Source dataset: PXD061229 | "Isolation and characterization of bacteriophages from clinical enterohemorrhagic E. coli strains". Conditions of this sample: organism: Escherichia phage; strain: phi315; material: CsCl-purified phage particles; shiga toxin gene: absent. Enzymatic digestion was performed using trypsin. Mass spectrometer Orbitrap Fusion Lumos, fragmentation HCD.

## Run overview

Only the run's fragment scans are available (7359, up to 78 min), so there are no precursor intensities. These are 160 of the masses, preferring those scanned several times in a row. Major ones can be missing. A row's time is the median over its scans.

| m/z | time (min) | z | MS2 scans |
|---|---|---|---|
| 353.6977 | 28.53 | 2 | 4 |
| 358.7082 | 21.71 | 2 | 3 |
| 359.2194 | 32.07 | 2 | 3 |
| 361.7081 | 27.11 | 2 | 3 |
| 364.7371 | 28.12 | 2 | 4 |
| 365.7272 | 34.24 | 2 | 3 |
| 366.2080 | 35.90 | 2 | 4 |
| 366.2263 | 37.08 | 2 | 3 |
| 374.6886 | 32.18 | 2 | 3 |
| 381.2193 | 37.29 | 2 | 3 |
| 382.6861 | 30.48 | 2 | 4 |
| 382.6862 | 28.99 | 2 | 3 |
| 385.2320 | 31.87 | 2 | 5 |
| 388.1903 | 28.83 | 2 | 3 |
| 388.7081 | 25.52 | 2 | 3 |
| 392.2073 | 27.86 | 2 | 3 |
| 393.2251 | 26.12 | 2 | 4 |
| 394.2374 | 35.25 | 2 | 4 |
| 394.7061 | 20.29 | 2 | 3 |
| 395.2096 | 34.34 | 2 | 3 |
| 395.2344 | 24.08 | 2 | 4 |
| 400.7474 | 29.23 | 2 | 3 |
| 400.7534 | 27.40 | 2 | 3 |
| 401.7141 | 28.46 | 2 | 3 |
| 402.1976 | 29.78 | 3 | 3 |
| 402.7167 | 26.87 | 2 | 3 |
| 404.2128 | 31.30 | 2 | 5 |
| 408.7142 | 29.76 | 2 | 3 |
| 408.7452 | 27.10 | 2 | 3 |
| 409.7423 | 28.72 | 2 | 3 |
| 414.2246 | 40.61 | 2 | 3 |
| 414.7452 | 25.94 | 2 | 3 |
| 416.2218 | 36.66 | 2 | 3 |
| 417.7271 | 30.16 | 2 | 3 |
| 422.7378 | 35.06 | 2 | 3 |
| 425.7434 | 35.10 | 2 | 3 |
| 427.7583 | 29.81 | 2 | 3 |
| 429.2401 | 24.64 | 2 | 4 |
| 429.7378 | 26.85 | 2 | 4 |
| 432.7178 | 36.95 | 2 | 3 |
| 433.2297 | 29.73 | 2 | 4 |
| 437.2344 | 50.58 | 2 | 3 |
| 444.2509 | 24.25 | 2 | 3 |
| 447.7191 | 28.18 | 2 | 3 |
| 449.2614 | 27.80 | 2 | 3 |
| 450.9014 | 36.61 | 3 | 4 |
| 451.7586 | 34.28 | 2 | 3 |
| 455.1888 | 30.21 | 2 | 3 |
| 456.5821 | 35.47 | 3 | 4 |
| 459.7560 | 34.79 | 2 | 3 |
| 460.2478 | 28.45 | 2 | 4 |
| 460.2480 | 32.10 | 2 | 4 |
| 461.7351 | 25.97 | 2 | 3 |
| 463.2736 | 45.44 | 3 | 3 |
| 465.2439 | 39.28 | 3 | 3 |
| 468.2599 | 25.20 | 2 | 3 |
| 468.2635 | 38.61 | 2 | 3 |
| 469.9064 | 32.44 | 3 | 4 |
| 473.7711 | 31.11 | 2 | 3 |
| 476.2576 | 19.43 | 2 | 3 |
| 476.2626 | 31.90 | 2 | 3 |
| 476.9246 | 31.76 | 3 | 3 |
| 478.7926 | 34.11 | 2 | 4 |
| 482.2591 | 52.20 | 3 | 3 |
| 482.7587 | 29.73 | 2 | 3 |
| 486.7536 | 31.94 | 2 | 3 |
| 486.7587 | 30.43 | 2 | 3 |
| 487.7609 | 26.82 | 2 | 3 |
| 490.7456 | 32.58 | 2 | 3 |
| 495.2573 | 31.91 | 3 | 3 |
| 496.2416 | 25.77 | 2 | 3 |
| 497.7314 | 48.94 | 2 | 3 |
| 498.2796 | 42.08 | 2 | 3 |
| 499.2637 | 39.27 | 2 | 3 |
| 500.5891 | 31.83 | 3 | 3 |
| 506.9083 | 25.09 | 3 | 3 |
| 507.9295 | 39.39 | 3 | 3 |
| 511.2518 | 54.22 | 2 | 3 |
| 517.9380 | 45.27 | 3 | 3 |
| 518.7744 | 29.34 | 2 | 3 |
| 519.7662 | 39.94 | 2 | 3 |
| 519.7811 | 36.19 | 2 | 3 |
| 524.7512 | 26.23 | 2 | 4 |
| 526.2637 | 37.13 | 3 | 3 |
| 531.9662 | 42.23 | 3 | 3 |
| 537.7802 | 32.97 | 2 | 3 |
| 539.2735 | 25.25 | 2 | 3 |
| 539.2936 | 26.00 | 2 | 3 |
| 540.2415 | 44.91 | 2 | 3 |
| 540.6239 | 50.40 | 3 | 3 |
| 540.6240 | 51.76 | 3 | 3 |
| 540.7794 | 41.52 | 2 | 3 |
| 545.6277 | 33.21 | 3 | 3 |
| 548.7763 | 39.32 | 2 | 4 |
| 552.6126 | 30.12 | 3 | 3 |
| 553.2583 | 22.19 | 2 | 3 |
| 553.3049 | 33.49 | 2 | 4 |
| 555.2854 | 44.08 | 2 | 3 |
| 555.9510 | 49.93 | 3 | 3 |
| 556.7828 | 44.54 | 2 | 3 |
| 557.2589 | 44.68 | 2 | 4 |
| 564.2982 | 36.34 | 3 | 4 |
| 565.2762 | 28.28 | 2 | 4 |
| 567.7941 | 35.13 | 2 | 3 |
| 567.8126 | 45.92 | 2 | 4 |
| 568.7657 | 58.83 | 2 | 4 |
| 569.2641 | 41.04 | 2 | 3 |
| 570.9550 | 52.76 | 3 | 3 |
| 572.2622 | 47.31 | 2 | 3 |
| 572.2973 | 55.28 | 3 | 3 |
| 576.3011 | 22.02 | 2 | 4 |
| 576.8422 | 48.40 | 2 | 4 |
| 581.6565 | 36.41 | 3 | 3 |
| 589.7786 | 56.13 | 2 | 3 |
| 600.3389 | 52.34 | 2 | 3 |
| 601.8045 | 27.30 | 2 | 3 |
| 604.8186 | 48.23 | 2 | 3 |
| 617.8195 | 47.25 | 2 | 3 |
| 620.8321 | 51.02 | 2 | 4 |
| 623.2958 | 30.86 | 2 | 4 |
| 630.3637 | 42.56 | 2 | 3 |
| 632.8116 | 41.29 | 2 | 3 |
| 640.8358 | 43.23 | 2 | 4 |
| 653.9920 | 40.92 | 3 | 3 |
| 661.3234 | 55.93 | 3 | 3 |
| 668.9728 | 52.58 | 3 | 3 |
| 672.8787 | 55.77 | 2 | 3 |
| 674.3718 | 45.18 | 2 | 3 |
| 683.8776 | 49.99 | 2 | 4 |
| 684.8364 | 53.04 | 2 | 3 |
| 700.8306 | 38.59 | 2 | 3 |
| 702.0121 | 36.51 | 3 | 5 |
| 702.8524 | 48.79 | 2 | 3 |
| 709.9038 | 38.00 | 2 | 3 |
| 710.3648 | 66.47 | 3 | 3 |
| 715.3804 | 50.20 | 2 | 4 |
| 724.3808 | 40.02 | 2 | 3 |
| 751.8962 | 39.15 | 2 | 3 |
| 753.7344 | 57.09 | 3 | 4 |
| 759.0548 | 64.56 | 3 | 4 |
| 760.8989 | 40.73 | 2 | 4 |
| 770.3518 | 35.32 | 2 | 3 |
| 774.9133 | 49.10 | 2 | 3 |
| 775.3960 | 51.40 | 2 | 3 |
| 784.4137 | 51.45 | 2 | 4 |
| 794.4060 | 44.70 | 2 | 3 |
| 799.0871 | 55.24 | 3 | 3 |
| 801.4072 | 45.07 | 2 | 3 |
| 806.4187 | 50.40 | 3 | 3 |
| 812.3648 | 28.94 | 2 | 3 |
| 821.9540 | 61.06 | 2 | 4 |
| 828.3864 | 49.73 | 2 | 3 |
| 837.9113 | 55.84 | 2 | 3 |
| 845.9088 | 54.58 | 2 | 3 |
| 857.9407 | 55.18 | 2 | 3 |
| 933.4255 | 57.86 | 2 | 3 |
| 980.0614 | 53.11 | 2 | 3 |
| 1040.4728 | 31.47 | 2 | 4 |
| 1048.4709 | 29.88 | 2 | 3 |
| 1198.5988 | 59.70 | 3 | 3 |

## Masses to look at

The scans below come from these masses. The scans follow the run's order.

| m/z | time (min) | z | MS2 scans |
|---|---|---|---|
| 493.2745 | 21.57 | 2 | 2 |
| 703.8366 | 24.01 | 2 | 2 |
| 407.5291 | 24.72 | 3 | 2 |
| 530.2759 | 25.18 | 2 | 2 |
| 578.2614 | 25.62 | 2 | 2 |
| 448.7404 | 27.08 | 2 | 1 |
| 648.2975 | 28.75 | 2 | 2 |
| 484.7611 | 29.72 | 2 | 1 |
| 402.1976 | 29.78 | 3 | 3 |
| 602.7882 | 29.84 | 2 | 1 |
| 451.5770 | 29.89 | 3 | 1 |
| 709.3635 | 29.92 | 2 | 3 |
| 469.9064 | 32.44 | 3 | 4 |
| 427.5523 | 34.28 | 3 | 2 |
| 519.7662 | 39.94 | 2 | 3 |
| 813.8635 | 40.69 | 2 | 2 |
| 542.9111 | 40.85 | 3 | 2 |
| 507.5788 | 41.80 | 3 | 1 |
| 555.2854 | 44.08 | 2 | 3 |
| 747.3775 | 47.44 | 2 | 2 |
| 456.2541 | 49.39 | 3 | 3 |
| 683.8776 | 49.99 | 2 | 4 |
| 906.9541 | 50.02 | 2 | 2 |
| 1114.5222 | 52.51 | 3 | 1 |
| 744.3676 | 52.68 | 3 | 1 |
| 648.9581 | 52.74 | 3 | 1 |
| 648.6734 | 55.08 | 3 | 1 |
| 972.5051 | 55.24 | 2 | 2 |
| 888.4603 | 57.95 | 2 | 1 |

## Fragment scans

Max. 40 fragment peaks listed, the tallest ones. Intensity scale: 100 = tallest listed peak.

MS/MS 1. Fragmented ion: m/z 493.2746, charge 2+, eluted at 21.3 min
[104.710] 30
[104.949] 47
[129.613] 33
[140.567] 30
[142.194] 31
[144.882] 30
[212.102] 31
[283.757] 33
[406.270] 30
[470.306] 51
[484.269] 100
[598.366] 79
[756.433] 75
What each peak is: y4 470.306 | y6 598.366 | y8 756.433 | b2-H2O 212.102 | prec-H2O^2 484.269
Putative peptide: QTSAGAPVVR (probable)

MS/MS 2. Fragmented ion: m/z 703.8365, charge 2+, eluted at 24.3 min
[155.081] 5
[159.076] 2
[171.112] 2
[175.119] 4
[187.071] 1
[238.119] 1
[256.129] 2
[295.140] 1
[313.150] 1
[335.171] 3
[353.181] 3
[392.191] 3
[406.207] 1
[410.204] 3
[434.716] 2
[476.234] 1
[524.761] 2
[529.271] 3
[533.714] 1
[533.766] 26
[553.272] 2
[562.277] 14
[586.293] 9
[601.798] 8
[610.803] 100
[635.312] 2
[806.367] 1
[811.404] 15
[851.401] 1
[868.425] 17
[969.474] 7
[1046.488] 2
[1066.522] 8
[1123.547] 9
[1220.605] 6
What each peak is: y1 175.119 | y5 529.271 | y6 586.293 | y8 811.404 | y8^2 406.207 | y9 868.425 | y9^2 434.716 | y10 969.474 | y11 1066.522 | y11^2 533.766 | y12 1123.547 | y12^2 562.277 | y13 1220.605 | y13^2 610.803 | b2 187.071 | b12 1046.488 | y9-NH3 851.401 | y10-H2O^2 476.234 | y11-H2O^2 524.761 | y12-H2O^2 553.272 | y13-H2O^2 601.798 | a2 159.076 | a3 256.129 | internal-PG 155.081 | internal-GPTG 313.150 | internal-PGPT 353.181 | internal-PGPTG 410.204
Putative peptide: GEPGPTGPQGPAGER (secure)

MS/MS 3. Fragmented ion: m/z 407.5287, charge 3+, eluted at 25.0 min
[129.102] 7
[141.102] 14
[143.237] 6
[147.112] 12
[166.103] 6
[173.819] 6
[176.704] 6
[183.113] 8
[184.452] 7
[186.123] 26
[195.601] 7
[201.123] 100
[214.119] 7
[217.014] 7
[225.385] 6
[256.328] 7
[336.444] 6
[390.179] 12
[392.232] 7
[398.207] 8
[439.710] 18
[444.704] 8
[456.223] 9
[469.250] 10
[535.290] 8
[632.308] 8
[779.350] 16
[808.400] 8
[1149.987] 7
What each peak is: y1 147.112 | y4 469.250 | y5 632.308 | y6 779.350 | y6^2 390.179 | y7^2 439.710 | y1-H2O 129.102 | a2 201.123 | internal-NV-CO 186.123 | internal-NV 214.119
Putative peptide: DLNVM(ox)YHNAK (secure)

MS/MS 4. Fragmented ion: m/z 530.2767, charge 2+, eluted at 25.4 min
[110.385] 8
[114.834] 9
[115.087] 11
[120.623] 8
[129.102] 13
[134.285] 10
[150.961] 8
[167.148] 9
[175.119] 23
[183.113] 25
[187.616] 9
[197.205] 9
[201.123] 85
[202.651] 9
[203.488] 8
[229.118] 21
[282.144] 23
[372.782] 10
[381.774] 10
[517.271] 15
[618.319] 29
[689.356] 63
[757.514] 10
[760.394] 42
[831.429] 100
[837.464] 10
What each peak is: y1 175.119 | y4 517.271 | y5 618.319 | y6 689.356 | y7 760.394 | y8 831.429 | b2 229.118 | b3-H2O 282.144 | a2 201.123
Putative peptide: EVAAATNIDR (secure)

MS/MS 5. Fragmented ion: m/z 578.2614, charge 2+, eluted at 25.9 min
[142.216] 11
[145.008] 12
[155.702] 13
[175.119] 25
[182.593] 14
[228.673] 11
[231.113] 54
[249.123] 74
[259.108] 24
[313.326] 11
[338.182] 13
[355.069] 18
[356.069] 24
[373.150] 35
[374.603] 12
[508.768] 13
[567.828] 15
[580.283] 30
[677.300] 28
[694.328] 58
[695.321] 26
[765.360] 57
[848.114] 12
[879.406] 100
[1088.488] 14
What each peak is: y1 175.119 | y2 338.182 | y4 580.283 | y5 694.328 | y6 765.360 | y7 879.406 | y5-NH3 677.300 | b2-H2O 259.108 | b3-H2O 373.150 | a2 249.123
Putative peptide: EFNANQNYR (secure)

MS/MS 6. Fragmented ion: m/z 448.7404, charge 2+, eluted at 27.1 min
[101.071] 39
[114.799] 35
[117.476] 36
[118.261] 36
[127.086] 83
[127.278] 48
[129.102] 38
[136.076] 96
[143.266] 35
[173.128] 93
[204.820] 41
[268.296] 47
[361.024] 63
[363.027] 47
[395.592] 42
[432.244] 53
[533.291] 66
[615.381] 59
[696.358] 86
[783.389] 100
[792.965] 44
What each peak is: y4 432.244 | y5 533.291 | y6 696.358 | y7 783.389 | y1-H2O 129.102 | a2 173.128 | Y immonium 136.076
Putative peptide: LSYTGEVK (probable)

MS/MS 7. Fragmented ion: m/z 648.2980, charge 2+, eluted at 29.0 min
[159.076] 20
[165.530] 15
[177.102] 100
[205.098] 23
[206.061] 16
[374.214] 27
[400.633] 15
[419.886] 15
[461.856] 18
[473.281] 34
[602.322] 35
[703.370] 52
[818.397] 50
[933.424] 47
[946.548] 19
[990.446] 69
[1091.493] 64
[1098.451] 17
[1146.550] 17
What each peak is: y3 374.214 | y4 473.281 | y5 602.322 | y6 703.370 | y7 818.397 | y8 933.424 | y9 990.446 | y10 1091.493 | b2 205.098 | a2 177.102 | internal-TG 159.076
Putative peptide: GFTGDDTEVQAR (secure)

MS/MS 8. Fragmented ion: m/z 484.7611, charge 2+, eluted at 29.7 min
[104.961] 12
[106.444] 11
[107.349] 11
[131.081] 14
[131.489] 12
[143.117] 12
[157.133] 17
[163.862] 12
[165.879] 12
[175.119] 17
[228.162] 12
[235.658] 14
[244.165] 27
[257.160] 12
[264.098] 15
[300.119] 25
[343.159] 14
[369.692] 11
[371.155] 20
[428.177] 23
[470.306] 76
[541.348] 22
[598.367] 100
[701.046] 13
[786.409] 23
What each peak is: y1 175.119 | y4 470.306 | y5 541.348 | y6 598.367 | b3 300.119 | b4 371.155 | b5 428.177 | y2-NH3 257.160 | a4 343.159
Putative peptide: (pyro)-QTSAGAPVVR (secure)

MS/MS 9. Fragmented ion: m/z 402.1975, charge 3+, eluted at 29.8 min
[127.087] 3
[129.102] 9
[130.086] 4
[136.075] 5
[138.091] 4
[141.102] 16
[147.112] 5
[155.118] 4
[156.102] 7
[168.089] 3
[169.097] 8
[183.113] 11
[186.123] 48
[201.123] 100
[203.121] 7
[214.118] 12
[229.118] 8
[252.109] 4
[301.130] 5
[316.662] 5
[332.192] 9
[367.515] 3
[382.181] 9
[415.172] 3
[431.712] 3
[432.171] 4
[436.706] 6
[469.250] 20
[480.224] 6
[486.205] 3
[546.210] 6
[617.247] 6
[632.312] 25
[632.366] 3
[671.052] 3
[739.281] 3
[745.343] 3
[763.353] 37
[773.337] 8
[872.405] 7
Compared with scan 3, this peptide measures about 15.99 Da lighter. Recurring here: that scan's y1, y4 and y5. Moved by the same mass, divided by the ion's charge: scan 3's y6 to 763.353, y6^2 to 382.181, y7^2 to 431.712.
What each peak is: y1 147.112 | y3 332.192 | y4 469.250 | y5 632.312 | y5^2 316.662 | y6 763.353 | y6^2 382.181 | y7^2 431.712 | b2 229.118 | y1-H2O 129.102 | y1-NH3 130.086 | y8-NH3^2 480.224 | a2 201.123 | internal-NV-CO 186.123 | internal-NV 214.118 | internal-HN 252.109 | internal-YH 301.130 | internal-YHN 415.172 | internal-MYH 432.171 | internal-YHNA 486.205 | internal-MYHN 546.210 | Y immonium 136.075
Putative peptide: DLNVMYHNAK (secure)

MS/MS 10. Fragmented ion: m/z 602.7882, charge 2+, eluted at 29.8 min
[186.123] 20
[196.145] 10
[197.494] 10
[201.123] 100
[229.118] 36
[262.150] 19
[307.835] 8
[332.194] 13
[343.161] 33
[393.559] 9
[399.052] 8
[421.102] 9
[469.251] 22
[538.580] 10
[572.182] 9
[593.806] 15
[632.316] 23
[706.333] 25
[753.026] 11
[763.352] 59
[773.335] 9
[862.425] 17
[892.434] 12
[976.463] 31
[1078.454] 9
Same neutral mass as scan 9, in a different charge state and at about the same time. Recurring here: scan 9's b2, y3, y4, y5 and y6.
What each peak is: y3 332.194 | y4 469.251 | y5 632.316 | y6 763.352 | y7 862.425 | y8 976.463 | b2 229.118 | b3 343.161 | a2 201.123
Putative peptide: DLNVMYHNAK (probable)

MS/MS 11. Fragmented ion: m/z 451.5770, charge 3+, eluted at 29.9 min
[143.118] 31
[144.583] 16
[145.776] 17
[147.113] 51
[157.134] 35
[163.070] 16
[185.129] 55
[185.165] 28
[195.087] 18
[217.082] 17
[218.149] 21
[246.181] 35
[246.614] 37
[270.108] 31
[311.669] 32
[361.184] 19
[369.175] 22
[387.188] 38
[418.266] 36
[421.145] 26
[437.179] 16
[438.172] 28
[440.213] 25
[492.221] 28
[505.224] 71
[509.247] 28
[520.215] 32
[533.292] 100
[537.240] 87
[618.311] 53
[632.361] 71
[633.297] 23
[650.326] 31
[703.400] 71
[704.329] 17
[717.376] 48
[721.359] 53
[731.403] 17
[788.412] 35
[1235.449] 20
What each peak is: y1 147.113 | y2 246.181 | y4 418.266 | y5 533.292 | y6 632.361 | y7 703.400 | b4 438.172 | b5 537.240 | b6 650.326 | b7 721.359 | b7^2 361.184 | b4-NH3 421.145 | b5-NH3 520.215 | b6-NH3 633.297 | b7-NH3 704.329 | a5 509.247 | internal-IA-CO 157.134 | internal-IA 185.129 | internal-HG 195.087 | internal-DT 217.082 | internal-AVDT 387.188
Putative peptide: QDHGVIAVDTAVK (secure)

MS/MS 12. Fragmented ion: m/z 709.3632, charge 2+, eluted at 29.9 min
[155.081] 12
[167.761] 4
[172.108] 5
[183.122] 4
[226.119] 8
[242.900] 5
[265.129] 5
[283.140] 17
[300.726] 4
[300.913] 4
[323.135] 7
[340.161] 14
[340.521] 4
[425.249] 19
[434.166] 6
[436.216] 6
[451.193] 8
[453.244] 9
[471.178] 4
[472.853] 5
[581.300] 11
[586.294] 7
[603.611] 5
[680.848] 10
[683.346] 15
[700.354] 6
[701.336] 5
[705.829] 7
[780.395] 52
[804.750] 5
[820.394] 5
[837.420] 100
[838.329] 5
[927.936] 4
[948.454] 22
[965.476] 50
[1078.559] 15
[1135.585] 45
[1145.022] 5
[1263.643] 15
What each peak is: y6 586.294 | y7 683.346 | y8 780.395 | y9 837.420 | y10 965.476 | y11 1078.559 | y12 1135.585 | y13 1263.643 | y14^2 680.848 | b2 155.081 | b3 283.140 | b4 340.161 | b5 453.244 | b6 581.300 | y9-NH3 820.394 | y10-NH3 948.454 | b3-H2O 265.129 | b4-NH3 323.135 | b5-NH3 436.216 | a5 425.249 | prec-H2O^2 700.354 | internal-PQ 226.119
Putative peptide: GPQGLQGPPGPAGER (secure)

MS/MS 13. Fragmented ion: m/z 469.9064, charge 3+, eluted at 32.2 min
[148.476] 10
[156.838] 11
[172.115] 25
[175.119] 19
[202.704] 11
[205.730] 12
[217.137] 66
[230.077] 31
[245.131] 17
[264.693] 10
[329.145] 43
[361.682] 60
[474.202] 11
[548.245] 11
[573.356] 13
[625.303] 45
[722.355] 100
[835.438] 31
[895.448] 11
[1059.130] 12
What each peak is: y1 175.119 | y5 625.303 | y6 722.355 | y6^2 361.682 | y7 835.438 | b2 245.131 | b4 474.202 | a2 217.137 | internal-ND 230.077 | internal-NDV 329.145 | internal-PPTHD 548.245
Putative peptide: MINDVLPPTHDR (secure)

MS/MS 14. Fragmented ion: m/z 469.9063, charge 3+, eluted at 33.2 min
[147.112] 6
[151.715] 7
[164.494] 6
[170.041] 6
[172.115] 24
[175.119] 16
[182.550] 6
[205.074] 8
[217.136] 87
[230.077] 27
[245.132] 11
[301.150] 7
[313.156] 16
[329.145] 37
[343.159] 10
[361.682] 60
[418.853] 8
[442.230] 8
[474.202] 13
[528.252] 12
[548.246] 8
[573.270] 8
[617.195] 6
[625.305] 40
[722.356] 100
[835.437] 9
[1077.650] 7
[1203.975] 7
The same precursor as scan 13. Shared peaks include that scan's b2, b4, y1, y5, y6, y6^2 and y7.
What each peak is: y1 175.119 | y4 528.252 | y5 625.305 | y5^2 313.156 | y6 722.356 | y6^2 361.682 | y7 835.437 | b2 245.132 | b4 474.202 | b5 573.270 | a2 217.136 | internal-ND 230.077 | internal-NDV 329.145 | internal-IND 343.159 | internal-INDV 442.230 | internal-PPTHD 548.246
Putative peptide: MINDVLPPTHDR (secure)

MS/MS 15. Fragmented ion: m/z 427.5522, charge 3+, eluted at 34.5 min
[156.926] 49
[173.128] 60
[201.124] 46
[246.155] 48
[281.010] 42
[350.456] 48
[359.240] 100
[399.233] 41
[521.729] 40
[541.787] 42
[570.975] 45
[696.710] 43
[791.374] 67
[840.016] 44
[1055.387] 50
What each peak is: y2 246.155 | y3 359.240 | b3 399.233 | b6 791.374
Putative peptide: RLEYNDMLAR (probable)

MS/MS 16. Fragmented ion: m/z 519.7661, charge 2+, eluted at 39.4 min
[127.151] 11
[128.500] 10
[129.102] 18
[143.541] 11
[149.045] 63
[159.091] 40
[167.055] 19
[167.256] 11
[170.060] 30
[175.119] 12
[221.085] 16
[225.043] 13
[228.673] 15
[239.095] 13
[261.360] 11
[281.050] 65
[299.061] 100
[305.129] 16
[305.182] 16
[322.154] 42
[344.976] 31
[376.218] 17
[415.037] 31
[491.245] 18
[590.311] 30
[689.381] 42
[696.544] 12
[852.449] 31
What each peak is: y3 305.182 | y4 376.218 | y5 491.245 | y6 590.311 | y7 689.381 | y8 852.449 | y1-H2O 129.102 | a2 322.154 | W immonium 159.091
Putative peptide: WYVVDATGK (secure)

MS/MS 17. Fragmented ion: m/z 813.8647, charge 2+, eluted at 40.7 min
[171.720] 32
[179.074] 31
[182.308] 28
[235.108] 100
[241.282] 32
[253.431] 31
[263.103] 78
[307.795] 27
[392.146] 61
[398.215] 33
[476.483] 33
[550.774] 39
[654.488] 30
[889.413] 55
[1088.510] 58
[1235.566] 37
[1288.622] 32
What each peak is: y3 398.215 | y7 889.413 | y9 1088.510 | y10 1235.566 | b2 263.103 | b3 392.146 | a2 235.108
Putative peptide: DFEFAQSQFEHNK (probable)

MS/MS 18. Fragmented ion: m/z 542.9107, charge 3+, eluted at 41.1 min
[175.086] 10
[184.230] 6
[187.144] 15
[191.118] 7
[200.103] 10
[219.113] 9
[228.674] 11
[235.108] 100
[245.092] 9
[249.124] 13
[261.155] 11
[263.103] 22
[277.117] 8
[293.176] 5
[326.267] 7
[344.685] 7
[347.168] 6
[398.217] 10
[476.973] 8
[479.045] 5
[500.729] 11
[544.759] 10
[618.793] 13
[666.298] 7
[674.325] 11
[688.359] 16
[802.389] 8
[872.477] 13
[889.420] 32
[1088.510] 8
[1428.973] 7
Same neutral mass as scan 17, at another charge and at about the same time. Shared peaks include scan 17's b2, y3, y7 and y9.
What each peak is: y2 261.155 | y3 398.217 | y5 674.325 | y6 802.389 | y7 889.420 | y9 1088.510 | y9^2 544.759 | b2 263.103 | y8-NH3^2 500.729 | b2-H2O 245.092 | a2 235.108 | internal-FA-CO 191.118 | internal-AQ 200.103 | internal-FA 219.113 | internal-FE-CO 249.124 | internal-FE 277.117 | internal-FAQ 347.168
Putative peptide: DFEFAQSQFEHNK (secure)

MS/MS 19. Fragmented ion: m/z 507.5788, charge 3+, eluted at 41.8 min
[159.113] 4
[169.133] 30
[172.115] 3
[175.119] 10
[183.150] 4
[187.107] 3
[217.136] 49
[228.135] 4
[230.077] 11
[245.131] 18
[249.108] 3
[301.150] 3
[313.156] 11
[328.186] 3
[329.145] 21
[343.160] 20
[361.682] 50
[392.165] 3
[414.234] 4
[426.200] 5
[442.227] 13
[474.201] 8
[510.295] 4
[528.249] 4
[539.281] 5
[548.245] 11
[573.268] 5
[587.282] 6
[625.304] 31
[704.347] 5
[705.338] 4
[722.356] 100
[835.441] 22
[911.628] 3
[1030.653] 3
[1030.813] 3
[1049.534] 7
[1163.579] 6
What each peak is: -
Putative peptide: unknown

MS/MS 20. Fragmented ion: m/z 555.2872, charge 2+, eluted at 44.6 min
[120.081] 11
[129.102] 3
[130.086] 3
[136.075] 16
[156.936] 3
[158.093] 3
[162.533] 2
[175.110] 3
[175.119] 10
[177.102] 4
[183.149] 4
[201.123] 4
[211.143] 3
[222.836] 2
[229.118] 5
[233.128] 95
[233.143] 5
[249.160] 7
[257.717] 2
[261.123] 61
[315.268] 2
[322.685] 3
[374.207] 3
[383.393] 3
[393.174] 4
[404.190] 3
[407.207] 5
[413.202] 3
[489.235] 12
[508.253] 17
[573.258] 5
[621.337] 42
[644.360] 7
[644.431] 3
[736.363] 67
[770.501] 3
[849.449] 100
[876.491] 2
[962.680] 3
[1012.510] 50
What each peak is: y1 175.119 | y3 407.207 | y4 508.253 | y5 621.337 | y6 736.363 | y7 849.449 | y8 1012.510 | b2 261.123 | b3 374.207 | b4 489.235 | y1-NH3 158.093 | a2 233.128 | internal-ID-CO 201.123 | internal-ID 229.118 | Y immonium 136.075
Putative peptide: PYIDITTMR (secure)

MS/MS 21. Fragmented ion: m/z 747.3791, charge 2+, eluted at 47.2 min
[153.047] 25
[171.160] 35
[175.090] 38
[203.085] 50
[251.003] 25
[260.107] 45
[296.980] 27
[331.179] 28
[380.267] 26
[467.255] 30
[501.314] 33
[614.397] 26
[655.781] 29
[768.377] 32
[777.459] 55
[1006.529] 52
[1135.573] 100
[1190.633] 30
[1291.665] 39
What each peak is: y4 501.314 | y5 614.397 | y6 777.459 | y8 1006.529 | y9 1135.573 | y11 1291.665 | b2 203.085 | b3 260.107 | a2 175.090
Putative peptide: MAGVENDYLVNIR (probable)

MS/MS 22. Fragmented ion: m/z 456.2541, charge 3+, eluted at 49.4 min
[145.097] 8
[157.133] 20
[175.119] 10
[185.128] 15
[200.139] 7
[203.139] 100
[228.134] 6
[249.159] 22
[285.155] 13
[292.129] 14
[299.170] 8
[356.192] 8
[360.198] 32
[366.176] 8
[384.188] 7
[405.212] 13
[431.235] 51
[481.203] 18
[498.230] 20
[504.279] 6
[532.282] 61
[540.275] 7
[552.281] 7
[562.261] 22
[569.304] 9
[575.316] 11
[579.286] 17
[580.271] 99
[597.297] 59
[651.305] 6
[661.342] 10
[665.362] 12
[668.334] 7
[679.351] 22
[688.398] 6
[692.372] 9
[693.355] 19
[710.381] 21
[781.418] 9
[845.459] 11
What each peak is: y1 175.119 | y3 360.198 | y4 431.235 | y5 532.282 | y6 679.351 | b3 405.212 | b4 504.279 | b5 575.316 | b6 688.398 | y6-H2O 661.342 | y8-H2O 845.459 | a2 249.159 | internal-QVA 299.170
Putative peptide: LYQVALFTAANR (secure)

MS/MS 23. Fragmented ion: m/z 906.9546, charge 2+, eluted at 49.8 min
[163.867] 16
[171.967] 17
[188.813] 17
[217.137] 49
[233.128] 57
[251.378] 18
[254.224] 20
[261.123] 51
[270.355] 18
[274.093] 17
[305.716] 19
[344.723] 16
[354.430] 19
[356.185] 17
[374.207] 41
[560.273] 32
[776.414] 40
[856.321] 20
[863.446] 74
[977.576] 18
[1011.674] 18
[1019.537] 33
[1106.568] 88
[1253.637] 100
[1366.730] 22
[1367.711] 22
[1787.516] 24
What each peak is: y8 776.414 | y9 863.446 | y11 1019.537 | y12 1106.568 | y13 1253.637 | y14 1366.730 | b5 560.273 | internal-PY-CO 233.128 | internal-PY 261.123 | internal-PYL 374.207
Putative peptide: GEPYLFSGVSPSTISGSK (probable)

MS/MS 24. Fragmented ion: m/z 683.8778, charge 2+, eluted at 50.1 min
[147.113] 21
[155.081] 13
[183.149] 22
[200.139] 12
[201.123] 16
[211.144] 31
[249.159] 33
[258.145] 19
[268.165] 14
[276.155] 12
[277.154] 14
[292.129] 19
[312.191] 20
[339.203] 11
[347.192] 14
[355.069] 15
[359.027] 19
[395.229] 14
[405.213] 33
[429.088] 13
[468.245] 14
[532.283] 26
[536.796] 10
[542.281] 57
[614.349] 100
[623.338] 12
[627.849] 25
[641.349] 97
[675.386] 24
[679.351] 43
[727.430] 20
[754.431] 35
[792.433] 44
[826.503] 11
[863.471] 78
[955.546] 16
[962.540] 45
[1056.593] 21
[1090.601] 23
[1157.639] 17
The same neutral mass as scan 22, at another charge. Shared peaks include scan 22's b3, y5 and y6.
What each peak is: y5 532.283 | y6 679.351 | y7 792.433 | y8 863.471 | y9 962.540 | y10 1090.601 | b2 277.154 | b3 405.213 | y10-H2O^2 536.796 | a2 249.159
Putative peptide: LYQVALFTAANR (secure)

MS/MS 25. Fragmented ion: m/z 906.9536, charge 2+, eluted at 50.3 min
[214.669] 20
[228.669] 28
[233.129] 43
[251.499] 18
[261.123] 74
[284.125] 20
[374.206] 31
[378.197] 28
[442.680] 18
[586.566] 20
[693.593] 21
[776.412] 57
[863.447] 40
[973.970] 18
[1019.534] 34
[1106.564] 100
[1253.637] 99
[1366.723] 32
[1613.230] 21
The same precursor as scan 23. The peaks in common include scan 23's y8, y9, y11, y12, y13 and y14.
What each peak is: y4 378.197 | y8 776.412 | y9 863.447 | y11 1019.534 | y12 1106.564 | y13 1253.637 | y14 1366.723 | b3 284.125 | internal-PY-CO 233.129 | internal-PY 261.123 | internal-PYL 374.206
Putative peptide: GEPYLFSGVSPSTISGSK (probable)

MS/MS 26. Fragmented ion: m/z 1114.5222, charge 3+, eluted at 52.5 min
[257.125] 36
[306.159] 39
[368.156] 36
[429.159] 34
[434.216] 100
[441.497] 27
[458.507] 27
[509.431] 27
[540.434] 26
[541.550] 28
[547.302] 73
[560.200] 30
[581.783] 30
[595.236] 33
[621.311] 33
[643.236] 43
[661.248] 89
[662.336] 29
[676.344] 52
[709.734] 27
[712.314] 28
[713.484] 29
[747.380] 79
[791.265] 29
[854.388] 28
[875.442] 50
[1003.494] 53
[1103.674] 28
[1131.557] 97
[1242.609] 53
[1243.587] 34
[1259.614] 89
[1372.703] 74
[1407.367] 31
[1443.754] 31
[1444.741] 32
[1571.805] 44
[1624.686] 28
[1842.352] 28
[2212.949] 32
What each peak is: y2 306.159 | y3 434.216 | y4 547.302 | y5 676.344 | y6 747.380 | y7 875.442 | y8 1003.494 | y9 1131.557 | y10 1259.614 | y11 1372.703 | y13 1571.805 | b4 429.159 | b5 560.200 | b6 661.248 | y10-H2O^2 621.311 | b6-H2O 643.236 | b15-H2O 1624.686 | internal-QQ 257.125 | internal-PEEQEV 712.314
Putative peptide: SPDEMTPEEQEVAAQQQALQQQQAELQMR (secure)

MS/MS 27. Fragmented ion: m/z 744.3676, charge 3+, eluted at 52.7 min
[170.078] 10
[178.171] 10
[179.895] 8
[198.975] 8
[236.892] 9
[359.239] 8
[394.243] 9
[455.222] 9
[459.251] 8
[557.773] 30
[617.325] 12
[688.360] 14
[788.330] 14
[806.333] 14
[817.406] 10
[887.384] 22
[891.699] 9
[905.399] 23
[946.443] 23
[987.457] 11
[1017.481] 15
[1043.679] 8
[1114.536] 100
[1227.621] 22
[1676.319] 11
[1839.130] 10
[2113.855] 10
What each peak is: y3 359.239 | y5 617.325 | y6 688.360 | y7 817.406 | y8 946.443 | y9 1017.481 | y10 1114.536 | y10^2 557.773 | y11 1227.621 | b8 806.333 | b9 905.399 | b8-H2O 788.330 | b9-H2O 887.384 | internal-PGSNV 455.222
Putative peptide: ETYGPGSNVVLPAEEAEELAR (secure)

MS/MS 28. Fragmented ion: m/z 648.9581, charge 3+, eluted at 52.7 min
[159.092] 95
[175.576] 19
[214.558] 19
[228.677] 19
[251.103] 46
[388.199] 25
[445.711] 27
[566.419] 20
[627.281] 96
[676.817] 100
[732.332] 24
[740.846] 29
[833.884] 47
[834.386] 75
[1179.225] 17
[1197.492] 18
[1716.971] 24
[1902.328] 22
What each peak is: y6^2 388.199 | y7^2 445.711 | y10^2 627.281 | y11^2 676.817 | y12^2 740.846 | y13^2 833.884 | y12-NH3^2 732.332 | a2 251.103 | W immonium 159.092 | y13^2 iso1 834.386
Putative peptide: DYWQVFTDDRPDTMR (probable)

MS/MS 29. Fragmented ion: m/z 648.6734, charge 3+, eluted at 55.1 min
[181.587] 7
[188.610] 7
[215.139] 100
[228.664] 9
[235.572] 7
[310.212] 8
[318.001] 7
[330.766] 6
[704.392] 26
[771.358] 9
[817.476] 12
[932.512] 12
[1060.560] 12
What each peak is: y6 704.392 | y7 817.476 | y9 1060.560 | b8 771.358
Putative peptide: AQSPSTQAIQDLSESLIR (probable)

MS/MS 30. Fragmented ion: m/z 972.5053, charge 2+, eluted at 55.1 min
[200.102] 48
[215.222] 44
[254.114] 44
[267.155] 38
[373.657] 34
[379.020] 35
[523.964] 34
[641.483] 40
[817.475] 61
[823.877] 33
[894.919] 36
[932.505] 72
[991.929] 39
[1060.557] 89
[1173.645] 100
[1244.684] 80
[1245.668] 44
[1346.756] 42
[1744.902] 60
What each peak is: y7 817.475 | y8 932.505 | y9 1060.557 | y10 1173.645 | y11 1244.684 | y16 1744.902 | b2 200.102
Putative peptide: AQSPSTQAIQDLSESLIR (probable)

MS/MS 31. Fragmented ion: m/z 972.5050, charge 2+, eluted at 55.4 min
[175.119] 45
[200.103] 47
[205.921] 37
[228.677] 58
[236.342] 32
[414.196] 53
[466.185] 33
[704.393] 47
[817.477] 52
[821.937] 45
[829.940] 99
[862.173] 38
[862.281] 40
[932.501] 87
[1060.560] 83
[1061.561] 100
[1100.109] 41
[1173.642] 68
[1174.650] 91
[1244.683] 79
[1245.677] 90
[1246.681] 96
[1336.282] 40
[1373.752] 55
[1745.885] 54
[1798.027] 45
Same precursor as scan 30 and at about the same time. Recurring here: scan 30's b2, y7, y8, y9, y10 and y11.
What each peak is: y1 175.119 | y6 704.393 | y7 817.477 | y8 932.501 | y9 1060.560 | y10 1173.642 | y11 1244.683 | b2 200.103 | internal-PSTQ 414.196 | y9 iso1 1061.561 | y10 iso1 1174.650 | y11 iso1 1245.677 | y11 iso2 1246.681
Putative peptide: AQSPSTQAIQDLSESLIR (probable)

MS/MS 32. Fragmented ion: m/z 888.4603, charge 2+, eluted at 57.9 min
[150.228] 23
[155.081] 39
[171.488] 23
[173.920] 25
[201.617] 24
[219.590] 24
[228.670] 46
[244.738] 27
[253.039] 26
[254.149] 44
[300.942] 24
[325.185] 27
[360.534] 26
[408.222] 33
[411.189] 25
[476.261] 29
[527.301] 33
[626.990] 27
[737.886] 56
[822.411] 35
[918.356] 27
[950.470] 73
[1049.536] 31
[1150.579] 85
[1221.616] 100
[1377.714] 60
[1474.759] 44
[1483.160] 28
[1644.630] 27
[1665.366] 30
What each peak is: y8 822.411 | y9 950.470 | y10 1049.536 | y11 1150.579 | y12 1221.616 | y14 1377.714 | y15 1474.759 | y15^2 737.886 | internal-PG 155.081 | internal-PGV 254.149 | internal-GLPG 325.185
Putative peptide: MGLPGVATVQDIFAGGSR (probable)

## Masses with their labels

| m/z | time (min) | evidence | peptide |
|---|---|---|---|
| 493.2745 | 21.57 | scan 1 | QTSAGAPVVR |
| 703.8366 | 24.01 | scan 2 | GEPGPTGPQGPAGER |
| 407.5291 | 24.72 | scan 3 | DLNVM(ox)YHNAK |
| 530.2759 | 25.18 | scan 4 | EVAAATNIDR |
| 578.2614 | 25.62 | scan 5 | EFNANQNYR |
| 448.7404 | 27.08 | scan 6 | LSYTGEVK |
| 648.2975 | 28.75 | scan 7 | GFTGDDTEVQAR |
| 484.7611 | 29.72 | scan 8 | (pyro)-QTSAGAPVVR |
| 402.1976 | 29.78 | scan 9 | DLNVMYHNAK |
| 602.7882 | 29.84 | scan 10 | DLNVMYHNAK |
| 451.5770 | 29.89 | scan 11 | QDHGVIAVDTAVK |
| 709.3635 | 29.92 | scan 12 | GPQGLQGPPGPAGER |
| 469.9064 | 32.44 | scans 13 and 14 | MINDVLPPTHDR |
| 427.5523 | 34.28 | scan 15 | RLEYNDMLAR |
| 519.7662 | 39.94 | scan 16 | WYVVDATGK |
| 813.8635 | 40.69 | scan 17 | DFEFAQSQFEHNK |
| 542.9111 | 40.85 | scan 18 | DFEFAQSQFEHNK |
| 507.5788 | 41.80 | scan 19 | unlabelled |
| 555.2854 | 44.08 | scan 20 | PYIDITTMR |
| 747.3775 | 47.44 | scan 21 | MAGVENDYLVNIR |
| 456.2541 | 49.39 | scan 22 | LYQVALFTAANR |
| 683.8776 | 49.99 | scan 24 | LYQVALFTAANR |
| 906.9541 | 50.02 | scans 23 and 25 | GEPYLFSGVSPSTISGSK |
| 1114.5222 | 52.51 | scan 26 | SPDEMTPEEQEVAAQQQALQQQQAELQMR |
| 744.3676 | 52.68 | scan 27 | ETYGPGSNVVLPAEEAEELAR |
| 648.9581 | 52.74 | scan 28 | DYWQVFTDDRPDTMR |
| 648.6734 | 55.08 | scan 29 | AQSPSTQAIQDLSESLIR |
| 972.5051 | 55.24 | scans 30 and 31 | AQSPSTQAIQDLSESLIR |
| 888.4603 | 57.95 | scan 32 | MGLPGVATVQDIFAGGSR |